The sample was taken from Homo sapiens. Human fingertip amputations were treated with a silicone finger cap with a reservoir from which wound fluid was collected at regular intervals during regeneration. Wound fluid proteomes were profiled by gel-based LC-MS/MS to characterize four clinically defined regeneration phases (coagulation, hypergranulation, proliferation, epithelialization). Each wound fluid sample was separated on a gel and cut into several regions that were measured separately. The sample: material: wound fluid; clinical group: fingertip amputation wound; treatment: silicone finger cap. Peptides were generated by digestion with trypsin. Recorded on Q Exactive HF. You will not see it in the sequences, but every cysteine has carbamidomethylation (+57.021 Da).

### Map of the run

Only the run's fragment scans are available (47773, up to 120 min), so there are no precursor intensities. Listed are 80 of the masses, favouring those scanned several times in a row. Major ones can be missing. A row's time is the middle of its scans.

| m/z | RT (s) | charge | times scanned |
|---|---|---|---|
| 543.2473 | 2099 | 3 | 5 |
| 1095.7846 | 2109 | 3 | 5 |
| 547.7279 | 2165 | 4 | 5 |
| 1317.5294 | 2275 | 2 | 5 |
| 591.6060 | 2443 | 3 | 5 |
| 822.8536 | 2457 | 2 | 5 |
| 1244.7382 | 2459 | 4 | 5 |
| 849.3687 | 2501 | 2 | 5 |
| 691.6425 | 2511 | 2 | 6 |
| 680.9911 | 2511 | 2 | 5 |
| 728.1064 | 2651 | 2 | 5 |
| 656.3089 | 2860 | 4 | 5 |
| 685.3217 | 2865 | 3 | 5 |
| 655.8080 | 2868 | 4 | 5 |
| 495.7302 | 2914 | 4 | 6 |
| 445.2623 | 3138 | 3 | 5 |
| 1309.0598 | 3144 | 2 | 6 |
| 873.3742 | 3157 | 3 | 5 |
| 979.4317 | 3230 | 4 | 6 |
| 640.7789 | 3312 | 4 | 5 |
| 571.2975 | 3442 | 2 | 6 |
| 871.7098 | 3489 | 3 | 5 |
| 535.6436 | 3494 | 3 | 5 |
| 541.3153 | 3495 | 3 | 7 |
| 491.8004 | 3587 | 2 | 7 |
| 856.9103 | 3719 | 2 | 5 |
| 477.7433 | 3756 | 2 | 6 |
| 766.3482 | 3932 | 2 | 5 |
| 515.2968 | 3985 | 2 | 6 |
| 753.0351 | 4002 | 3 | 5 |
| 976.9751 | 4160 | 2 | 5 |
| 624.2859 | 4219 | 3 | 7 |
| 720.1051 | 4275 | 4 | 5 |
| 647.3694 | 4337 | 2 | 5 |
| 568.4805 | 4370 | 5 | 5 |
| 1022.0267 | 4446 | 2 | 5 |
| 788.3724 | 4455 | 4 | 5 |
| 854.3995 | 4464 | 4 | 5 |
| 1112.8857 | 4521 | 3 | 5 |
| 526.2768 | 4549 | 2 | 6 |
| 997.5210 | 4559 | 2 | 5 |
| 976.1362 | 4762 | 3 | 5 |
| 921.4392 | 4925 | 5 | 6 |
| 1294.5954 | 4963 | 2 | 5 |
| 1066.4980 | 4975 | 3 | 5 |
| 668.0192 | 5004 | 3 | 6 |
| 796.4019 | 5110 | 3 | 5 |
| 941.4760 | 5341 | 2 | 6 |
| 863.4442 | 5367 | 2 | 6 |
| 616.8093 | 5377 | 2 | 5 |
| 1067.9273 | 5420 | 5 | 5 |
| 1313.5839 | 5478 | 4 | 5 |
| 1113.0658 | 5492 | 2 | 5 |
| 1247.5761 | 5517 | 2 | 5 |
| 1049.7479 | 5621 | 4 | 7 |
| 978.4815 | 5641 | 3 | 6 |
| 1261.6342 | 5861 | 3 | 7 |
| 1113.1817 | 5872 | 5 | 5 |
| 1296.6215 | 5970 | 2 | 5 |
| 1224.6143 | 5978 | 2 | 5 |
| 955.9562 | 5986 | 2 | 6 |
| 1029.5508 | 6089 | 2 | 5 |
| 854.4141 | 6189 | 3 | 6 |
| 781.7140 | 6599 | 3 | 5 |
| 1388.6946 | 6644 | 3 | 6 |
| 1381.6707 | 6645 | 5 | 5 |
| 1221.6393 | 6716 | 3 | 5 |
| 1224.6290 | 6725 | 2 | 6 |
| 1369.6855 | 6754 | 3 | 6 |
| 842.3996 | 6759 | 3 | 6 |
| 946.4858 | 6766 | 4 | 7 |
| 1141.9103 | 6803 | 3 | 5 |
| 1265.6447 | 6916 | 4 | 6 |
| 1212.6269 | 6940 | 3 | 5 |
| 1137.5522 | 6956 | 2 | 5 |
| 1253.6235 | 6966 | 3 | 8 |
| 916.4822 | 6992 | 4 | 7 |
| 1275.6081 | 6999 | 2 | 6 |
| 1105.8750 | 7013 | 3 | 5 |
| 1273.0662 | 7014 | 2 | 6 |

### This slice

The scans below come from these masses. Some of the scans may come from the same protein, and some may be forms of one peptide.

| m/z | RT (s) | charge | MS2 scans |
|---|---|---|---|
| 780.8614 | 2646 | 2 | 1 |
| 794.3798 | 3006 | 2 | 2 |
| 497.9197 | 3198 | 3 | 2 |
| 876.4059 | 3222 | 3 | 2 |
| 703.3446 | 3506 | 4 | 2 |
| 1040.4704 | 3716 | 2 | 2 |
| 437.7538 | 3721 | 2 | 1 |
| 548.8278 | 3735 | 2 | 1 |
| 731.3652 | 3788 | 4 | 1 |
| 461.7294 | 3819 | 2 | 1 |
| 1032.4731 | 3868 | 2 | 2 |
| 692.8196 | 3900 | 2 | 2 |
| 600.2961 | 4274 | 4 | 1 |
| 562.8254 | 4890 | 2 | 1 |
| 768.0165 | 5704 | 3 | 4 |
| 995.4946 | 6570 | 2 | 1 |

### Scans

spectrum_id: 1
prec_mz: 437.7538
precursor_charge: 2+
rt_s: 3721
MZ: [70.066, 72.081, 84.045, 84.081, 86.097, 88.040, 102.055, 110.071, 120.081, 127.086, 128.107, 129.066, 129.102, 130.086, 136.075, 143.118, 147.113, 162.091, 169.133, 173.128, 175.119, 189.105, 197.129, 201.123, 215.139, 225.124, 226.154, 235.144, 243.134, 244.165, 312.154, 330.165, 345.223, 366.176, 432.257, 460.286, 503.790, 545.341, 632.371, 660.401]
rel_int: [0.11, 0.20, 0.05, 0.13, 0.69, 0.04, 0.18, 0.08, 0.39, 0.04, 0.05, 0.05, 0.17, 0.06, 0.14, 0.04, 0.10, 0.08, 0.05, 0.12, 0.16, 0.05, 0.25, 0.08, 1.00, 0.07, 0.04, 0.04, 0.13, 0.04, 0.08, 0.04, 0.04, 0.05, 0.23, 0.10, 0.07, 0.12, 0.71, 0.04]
ID: [Acetyl]-SISISVAR [0.80]
Peaks accounted for:
y1 175.119
y3 345.223
y4 432.257
y5 545.341
y6 632.371
b2 243.134
b3 330.165
b2-H2O 225.124
b3-H2O 312.154
a1 102.055
a2 215.139
internal-IS-CO 173.128
internal-IS 201.123
Imm-V 72.081
Imm-L/I 86.097

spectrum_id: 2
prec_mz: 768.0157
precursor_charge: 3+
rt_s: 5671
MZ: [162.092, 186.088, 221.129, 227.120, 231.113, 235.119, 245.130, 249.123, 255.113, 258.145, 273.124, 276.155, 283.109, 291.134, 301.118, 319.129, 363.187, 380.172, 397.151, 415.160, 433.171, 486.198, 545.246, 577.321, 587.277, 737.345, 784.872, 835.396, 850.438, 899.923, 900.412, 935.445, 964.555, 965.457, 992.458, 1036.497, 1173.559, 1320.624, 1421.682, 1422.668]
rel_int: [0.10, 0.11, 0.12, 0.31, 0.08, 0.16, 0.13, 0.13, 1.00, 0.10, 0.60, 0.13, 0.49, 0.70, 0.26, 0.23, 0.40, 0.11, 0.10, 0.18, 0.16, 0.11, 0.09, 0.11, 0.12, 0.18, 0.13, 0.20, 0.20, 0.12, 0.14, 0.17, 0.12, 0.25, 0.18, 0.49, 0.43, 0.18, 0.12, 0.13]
ID: no reliable match

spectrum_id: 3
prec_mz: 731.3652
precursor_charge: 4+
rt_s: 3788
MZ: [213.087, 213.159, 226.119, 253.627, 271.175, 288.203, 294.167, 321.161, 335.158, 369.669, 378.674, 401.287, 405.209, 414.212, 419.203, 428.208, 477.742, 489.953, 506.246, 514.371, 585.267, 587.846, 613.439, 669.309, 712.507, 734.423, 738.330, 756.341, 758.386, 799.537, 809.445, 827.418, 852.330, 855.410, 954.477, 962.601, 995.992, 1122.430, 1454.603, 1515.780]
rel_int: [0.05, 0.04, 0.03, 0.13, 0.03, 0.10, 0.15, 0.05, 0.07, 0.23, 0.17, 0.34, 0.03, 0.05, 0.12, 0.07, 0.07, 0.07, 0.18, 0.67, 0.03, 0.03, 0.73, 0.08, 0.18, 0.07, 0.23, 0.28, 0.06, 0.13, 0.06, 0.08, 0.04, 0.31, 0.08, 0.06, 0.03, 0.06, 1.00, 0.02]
ID: unknown

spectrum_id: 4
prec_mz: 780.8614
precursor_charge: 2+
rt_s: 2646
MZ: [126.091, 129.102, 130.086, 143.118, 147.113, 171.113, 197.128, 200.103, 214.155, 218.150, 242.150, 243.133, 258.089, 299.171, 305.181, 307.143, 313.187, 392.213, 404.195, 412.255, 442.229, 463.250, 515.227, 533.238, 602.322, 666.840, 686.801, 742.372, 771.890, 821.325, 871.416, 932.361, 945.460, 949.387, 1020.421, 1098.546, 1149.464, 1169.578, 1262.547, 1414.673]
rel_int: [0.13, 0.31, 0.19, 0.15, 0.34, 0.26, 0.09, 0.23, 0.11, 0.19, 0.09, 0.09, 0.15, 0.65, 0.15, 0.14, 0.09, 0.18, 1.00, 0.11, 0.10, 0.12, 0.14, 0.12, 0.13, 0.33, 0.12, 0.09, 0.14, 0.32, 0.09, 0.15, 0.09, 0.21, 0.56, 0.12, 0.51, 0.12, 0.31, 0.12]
ID: VAQLEAQCQEPCK [0.99]
Peaks accounted for:
y1 147.113
y2 307.143
y3 404.195
y4 533.238
y6 821.325
y7 949.387
y8 1020.421
y9 1149.464
y10 1262.547
b2 171.113
b3 299.171
b4 412.255
y1-H2O 129.102
y1-NH3 130.086
y4-H2O 515.227
y7-NH3 932.361
y11-H2O²⁺ 686.801
a2 143.118
internal-AQ 200.103
internal-QL-CO 214.155
internal-QL 242.150
internal-LE 243.133
internal-PC 258.089
internal-AQL 313.187
internal-AQLE 442.229

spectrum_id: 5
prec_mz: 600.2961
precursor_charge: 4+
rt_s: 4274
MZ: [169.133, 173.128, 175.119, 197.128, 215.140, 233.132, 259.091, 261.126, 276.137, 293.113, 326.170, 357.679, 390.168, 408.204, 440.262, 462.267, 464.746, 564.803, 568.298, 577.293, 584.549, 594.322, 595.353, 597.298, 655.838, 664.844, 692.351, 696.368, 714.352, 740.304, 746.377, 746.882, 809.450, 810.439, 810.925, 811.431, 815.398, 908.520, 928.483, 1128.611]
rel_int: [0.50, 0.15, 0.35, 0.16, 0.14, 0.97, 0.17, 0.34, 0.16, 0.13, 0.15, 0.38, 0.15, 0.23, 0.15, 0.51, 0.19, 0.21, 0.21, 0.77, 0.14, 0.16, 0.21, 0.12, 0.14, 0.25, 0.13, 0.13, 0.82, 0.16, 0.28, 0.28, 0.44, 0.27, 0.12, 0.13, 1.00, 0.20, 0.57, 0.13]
ID: M[Oxidation]LEEIM[Oxidation]KYEASILTHDSSIR [0.99]
Peaks accounted for:
y1 175.119
y4 462.267
y5 577.293
y6 714.352
y6²⁺ 357.679
y7 815.398
y7²⁺ 408.204
y8 928.483
y8²⁺ 464.746
y10²⁺ 564.803
y12²⁺ 664.844
y13²⁺ 746.377
b2 261.126
b3 390.168
y12-H2O²⁺ 655.838
b2-CH4SO 197.128
b3-CH4SO 326.170
b5-CH4SO 568.298
a2 233.132
internal-LT 215.140
internal-EE 259.091
internal-M[Oxidation]K 276.137
internal-YE 293.113
y13²⁺+i 746.882

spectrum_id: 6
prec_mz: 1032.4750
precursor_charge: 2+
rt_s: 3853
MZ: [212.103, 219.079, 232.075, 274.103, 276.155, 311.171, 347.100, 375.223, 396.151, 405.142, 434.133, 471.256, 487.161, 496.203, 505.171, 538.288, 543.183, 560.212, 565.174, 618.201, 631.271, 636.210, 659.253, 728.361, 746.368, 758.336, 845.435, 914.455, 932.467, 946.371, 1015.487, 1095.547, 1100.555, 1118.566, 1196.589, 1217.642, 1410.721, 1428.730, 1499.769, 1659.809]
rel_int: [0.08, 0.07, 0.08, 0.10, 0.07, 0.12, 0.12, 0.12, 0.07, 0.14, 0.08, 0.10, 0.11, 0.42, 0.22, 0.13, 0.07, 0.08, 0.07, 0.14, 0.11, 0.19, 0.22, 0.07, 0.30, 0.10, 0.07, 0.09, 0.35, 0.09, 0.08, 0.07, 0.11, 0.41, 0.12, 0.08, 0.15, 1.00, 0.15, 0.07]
ID: MSGECAPNVSVSVSTSHTTI [0.99]
Peaks accounted for:
y4 471.256
y7 746.368
y8 845.435
y9 932.467
y11 1118.566
y12 1217.642
y14 1428.730
y15 1499.769
y16 1659.809
b2 219.079
b4 405.142
b5 565.174
b6 636.210
b9 946.371
y7-H2O 728.361
y9-H2O 914.455
y11-H2O 1100.555
y14-H2O 1410.721
b6-H2O 618.201
internal-PN 212.103
internal-CA 232.075
internal-SGE 274.103
internal-PNV 311.171
internal-GEC 347.100
internal-SGEC 434.133

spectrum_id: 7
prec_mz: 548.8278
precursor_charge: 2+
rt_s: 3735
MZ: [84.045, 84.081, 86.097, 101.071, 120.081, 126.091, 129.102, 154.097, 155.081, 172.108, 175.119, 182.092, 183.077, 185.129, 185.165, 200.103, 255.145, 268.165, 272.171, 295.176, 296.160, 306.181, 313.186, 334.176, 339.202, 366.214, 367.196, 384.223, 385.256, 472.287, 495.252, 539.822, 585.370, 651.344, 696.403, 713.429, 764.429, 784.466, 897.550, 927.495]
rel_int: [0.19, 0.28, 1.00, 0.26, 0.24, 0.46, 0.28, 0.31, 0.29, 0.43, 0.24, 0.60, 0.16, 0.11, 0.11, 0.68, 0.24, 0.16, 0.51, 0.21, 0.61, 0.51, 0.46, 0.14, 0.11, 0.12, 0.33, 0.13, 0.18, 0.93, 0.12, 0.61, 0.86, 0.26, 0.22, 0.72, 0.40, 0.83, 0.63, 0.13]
ID: QALAQISLPR [0.99]
Peaks accounted for:
y1 175.119
y2 272.171
y3 385.256
y4 472.287
y5 585.370
y6 713.429
y7 784.466
y8 897.550
b2 200.103
b3 313.186
b4 384.223
y2-NH3 255.145
y6-NH3 696.403
b2-H2O 182.092
b2-NH3 183.077
b3-H2O 295.176
b3-NH3 296.160
b4-H2O 366.214
b4-NH3 367.196
b5-NH3 495.252
a1 101.071
a2 172.108
p-H2O²⁺ 539.822
internal-AL 185.129
Imm-Q-NH3 84.045
Imm-L/I 86.097

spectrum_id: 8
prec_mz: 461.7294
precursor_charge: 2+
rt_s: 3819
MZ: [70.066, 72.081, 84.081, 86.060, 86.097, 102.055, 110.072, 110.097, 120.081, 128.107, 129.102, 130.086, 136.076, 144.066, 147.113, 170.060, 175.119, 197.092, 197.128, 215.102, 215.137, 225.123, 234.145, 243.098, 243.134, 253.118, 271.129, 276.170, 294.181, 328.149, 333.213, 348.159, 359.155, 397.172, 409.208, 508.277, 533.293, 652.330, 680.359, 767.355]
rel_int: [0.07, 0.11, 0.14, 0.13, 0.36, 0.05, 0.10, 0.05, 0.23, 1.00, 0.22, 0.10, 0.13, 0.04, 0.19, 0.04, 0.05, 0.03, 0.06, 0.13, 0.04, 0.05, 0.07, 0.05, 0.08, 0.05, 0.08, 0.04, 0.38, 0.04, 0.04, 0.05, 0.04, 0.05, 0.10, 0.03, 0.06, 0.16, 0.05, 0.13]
ID: [Acetyl]-LDGSVDFK [0.90]
Peaks accounted for:
y1 147.113
y2 294.181
y3 409.208
y4 508.277
y6 652.330
y7 767.355
b2 271.129
b3 328.149
y1-H2O 129.102
y1-NH3 130.086
y2-H2O 276.170
b2-H2O 253.118
b4-H2O 397.172
a1 128.107
a2 243.134
internal-VD 215.102
internal-DGSV 359.155
Imm-V 72.081
Imm-K-NH3 84.081
Imm-L/I 86.097
Imm-F 120.081

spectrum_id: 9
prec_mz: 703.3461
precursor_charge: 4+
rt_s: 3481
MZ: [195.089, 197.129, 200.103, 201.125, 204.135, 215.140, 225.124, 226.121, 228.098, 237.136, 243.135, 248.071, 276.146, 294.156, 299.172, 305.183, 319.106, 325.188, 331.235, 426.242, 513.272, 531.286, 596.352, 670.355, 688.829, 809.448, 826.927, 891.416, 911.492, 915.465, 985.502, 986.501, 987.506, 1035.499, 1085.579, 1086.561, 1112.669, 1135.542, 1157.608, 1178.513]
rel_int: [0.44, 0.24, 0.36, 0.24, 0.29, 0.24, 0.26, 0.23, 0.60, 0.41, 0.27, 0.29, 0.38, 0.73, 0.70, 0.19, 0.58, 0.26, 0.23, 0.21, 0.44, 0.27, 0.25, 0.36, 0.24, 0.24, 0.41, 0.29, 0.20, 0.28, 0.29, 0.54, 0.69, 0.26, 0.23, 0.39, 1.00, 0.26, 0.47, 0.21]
ID: VAQLEAQCQEPCK[Acetyl]DTVQIHDITGK [0.30]
Peaks accounted for:
y2 204.135
y3 305.183
y6 670.355
y8 911.492
y19²⁺ 1135.542
b3 299.172
y4-NH3²⁺ 201.125

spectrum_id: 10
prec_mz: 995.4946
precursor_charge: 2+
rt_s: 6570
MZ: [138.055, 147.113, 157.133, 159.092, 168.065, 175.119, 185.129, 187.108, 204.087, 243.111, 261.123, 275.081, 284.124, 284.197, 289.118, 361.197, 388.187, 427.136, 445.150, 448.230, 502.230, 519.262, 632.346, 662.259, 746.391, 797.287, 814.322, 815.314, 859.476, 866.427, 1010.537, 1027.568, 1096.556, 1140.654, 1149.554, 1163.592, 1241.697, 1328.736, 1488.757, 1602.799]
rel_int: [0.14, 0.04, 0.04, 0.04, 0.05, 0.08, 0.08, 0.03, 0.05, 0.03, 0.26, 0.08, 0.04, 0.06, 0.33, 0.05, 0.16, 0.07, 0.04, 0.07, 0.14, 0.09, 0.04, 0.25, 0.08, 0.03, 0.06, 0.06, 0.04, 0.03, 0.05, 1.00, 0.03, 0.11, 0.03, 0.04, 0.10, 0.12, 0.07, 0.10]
ID: [Delta:H(2)C(2)]-DFVNCSTLPALNLASWR [0.90]
Peaks accounted for:
y1 175.119
y2 361.197
y3 448.230
y4 519.262
y5 632.346
y6 746.391
y7 859.476
y9 1027.568
y10 1140.654
y11 1241.697
y12 1328.736
y13 1488.757
y14 1602.799
b2 289.118
b3 388.187
b4 502.230
b5 662.259
y9-NH3 1010.537
a2 261.123
internal-AL-CO 157.133
internal-AL 185.129
internal-NC 275.081
Imm-W 159.092

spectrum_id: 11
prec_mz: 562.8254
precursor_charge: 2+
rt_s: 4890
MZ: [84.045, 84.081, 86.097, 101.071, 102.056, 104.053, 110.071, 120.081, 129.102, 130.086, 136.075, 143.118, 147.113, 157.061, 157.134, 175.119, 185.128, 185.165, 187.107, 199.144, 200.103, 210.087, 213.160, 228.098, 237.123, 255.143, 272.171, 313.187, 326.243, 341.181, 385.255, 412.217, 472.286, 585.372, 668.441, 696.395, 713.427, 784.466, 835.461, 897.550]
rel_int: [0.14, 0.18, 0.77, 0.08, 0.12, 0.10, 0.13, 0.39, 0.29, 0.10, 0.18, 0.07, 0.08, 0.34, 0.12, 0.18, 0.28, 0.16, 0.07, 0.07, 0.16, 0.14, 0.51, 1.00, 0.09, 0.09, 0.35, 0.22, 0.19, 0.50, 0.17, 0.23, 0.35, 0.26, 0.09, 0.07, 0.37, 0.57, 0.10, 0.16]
Compared with scan 7, the neutral mass is about 28.00 Da heavier. Recurring here: scan 7's y1, y2, y3, y4, y5, y6, y7 and y8. Shifted by that mass: scan 7's b2 to 228.098, b3 to 341.181, b4 to 412.217.
ID: [Formyl]-QALAQISLPR [0.90]
Peaks accounted for:
y1 175.119
y2 272.171
y3 385.255
y4 472.286
y5 585.372
y6 713.427
y7 784.466
y8 897.550
b1 157.061
b2 228.098
b3 341.181
b4 412.217
y2-NH3 255.143
b2-H2O 210.087
b8-H2O 835.461
a2 200.103
a3 313.187
internal-AL-CO 157.134
internal-AL 185.128
Imm-Q-NH3 84.045
Imm-L/I 86.097
Imm-Q 101.071

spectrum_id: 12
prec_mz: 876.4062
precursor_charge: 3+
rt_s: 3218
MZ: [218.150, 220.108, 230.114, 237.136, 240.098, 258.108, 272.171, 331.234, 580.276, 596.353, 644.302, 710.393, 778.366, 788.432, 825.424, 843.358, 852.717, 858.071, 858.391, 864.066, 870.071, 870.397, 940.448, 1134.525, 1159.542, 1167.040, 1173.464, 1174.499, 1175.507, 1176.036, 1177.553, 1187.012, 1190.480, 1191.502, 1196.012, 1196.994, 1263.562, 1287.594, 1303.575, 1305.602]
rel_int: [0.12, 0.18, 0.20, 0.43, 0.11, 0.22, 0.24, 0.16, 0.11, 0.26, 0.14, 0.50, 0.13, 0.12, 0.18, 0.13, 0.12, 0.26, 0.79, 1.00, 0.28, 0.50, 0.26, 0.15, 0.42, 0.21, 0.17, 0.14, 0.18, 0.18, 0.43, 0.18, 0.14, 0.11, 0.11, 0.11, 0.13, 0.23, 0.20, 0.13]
ID: no peptide assigned

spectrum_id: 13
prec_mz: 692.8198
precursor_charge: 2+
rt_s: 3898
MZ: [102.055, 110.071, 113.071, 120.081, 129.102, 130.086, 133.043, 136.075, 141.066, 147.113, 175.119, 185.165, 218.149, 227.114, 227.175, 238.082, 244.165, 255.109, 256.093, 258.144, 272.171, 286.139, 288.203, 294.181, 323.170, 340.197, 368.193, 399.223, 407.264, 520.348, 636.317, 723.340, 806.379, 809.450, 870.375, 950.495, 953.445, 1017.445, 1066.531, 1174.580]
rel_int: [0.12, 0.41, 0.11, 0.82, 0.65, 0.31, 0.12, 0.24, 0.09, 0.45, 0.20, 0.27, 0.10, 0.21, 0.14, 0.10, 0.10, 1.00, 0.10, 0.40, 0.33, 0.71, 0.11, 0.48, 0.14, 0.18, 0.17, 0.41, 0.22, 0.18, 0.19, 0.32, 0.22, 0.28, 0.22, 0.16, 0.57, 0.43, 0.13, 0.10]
ID: [Delta:H(2)C(2)]-NNIFM[Oxidation]SNSYPR [0.85]
Peaks accounted for:
y1 175.119
y2 272.171
y6 723.340
y7 870.375
y8 1017.445
b1 141.066
b2 255.109
b3 368.193
y7-CH4SO 806.379
y8-CH4SO 953.445
y9-CH4SO 1066.531
b2-NH3 238.082
a1 113.071
a2 227.114
a3 340.197
Imm-F 120.081
Imm-Y 136.075

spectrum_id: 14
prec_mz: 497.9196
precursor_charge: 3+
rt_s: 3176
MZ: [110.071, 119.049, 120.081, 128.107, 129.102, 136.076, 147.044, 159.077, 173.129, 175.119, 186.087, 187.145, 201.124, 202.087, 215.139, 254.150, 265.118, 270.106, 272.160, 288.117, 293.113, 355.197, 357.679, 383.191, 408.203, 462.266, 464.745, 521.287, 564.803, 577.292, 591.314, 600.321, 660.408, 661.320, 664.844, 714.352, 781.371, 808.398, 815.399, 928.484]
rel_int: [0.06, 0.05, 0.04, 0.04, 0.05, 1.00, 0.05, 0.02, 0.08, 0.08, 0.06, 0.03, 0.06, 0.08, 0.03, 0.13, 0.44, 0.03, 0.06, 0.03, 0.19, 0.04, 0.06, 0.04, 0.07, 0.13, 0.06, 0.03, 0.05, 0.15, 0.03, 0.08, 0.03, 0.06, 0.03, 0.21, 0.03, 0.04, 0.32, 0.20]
Compared with scan 5, this peptide measures about 906.42 Da lighter. Recurring here: scan 5's y6, y6²⁺, y7, y7²⁺, y8, y8²⁺, y10²⁺ and y12²⁺.
ID: YEASILTHDSSIR [0.99]
Peaks accounted for:
y1 175.119
y4 462.266
y5 577.292
y6 714.352
y6²⁺ 357.679
y7 815.399
y7²⁺ 408.203
y8 928.484
y8²⁺ 464.745
y9²⁺ 521.287
y10²⁺ 564.803
y11²⁺ 600.321
y12²⁺ 664.844
b2 293.113
y11-H2O²⁺ 591.314
a2 265.118
internal-AS 159.077
internal-SI-CO 173.129
internal-LT-CO 187.145
internal-SI 201.124
internal-LT 215.139
internal-ASI-H2O 254.150
internal-EAS-H2O 270.106
internal-ASI 272.160
internal-EAS 288.117
Imm-H 110.071
Imm-Y 136.076

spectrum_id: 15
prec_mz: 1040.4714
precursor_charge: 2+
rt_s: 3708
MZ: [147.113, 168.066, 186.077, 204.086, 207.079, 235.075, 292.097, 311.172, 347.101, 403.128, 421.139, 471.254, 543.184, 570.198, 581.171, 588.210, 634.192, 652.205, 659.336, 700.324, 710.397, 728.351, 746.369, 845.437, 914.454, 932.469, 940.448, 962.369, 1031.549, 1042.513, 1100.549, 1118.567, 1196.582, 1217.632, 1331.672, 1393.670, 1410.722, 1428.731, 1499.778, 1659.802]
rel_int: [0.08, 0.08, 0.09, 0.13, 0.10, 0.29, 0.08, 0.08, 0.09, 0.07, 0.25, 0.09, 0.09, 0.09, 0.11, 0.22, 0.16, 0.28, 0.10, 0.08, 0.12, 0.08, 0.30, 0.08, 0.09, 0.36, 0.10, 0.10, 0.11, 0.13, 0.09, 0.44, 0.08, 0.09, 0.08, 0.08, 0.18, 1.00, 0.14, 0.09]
Relative to scan 6, the neutral mass is about 15.99 Da heavier. Shared peaks include scan 6's y7, y8, y9, y11, y12, y14, y15 and y16. Shifted by that mass: that scan's b2 to 235.075, b4 to 421.139, b5 to 581.171, b6 to 652.205, b9 to 962.369.
ID: M[Oxidation]SGECAPNVSVSVSTSHTTI [0.99]
Peaks accounted for:
y4 471.254
y6 659.336
y7 746.369
y8 845.437
y9 932.469
y11 1118.567
y12 1217.632
y13 1331.672
y14 1428.731
y15 1499.778
y16 1659.802
b2 235.075
b3 292.097
b4 421.139
b5 581.171
b6 652.205
b9 962.369
y7-H2O 728.351
y9-H2O 914.454
y11-H2O 1100.549
y14-H2O 1410.722
b4-H2O 403.128
b6-CH4SO 588.210
b6-H2O 634.192
a2 207.079
internal-PNV 311.172
internal-GEC 347.101

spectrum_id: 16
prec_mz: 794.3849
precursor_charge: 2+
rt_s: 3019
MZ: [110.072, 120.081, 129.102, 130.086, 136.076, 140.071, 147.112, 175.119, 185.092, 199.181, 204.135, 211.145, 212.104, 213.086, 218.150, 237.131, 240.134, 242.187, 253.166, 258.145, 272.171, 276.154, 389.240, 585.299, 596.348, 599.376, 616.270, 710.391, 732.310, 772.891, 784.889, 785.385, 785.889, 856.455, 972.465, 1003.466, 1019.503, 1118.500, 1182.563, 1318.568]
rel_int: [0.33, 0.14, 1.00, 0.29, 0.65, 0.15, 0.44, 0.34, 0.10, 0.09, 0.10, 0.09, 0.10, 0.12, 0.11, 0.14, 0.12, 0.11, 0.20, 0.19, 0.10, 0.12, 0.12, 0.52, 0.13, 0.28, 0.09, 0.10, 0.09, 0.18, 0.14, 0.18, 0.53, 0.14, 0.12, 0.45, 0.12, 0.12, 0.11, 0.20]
ID: LRAEDTAVYYCAR [0.99]
Peaks accounted for:
y1 175.119
y5 732.310
y8 1003.466
y9 1118.500
y11 1318.568
b5 585.299
b8 856.455
b9 1019.503
b10 1182.563
b2-NH3 253.166
p-H2O²⁺ 785.385
Imm-Y 136.076

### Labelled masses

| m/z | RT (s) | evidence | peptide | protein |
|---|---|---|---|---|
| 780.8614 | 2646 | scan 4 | VAQLEAQCQEPCK | FGG |
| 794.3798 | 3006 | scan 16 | LRAEDTAVYYCAR | Immunoglobulin alpha-2 heavy chain (P0DOX2) (or a close relative) |
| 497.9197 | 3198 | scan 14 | YEASILTHDSSIR | FGG |
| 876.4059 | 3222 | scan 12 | unassigned | - |
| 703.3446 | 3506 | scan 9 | VAQLEAQCQEPCK[Acetyl]DTVQIHDITGK (only a guess) | FGG, if the peptide is right |
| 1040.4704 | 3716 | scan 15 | M[Oxidation]SGECAPNVSVSVSTSHTTI | KRT1 (or a close relative) |
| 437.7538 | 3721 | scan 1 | [Acetyl]-SISISVAR (uncertain) | KRT1 (or a close relative), if the peptide is right |
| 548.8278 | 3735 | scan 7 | QALAQISLPR | MPO |
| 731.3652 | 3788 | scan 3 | unassigned | - |
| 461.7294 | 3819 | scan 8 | [Acetyl]-LDGSVDFK | FGG |
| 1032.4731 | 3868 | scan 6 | MSGECAPNVSVSVSTSHTTI | KRT1 (or a close relative) |
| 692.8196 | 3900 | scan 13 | [Delta:H(2)C(2)]-NNIFM[Oxidation]SNSYPR | MPO |
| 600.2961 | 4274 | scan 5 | M[Oxidation]LEEIM[Oxidation]KYEASILTHDSSIR | FGG |
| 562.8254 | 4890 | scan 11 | [Formyl]-QALAQISLPR | MPO |
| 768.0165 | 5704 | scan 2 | unassigned | - |
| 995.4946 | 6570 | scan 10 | [Delta:H(2)C(2)]-DFVNCSTLPALNLASWR | MPO |

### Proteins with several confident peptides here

- Scans 4, 5, 8 and 14: 4 peptides of Fibrinogen gamma chain (FGG, P02679). These scans cover residues 115-134, 154-166 and 224-231 of its 453 residues. Scan 9 may belong here too.
- Scans 7, 10, 11 and 13: 3 peptides of Myeloperoxidase (MPO, P05164). These scans cover residues 692-701 and 715-742 of its 745 residues.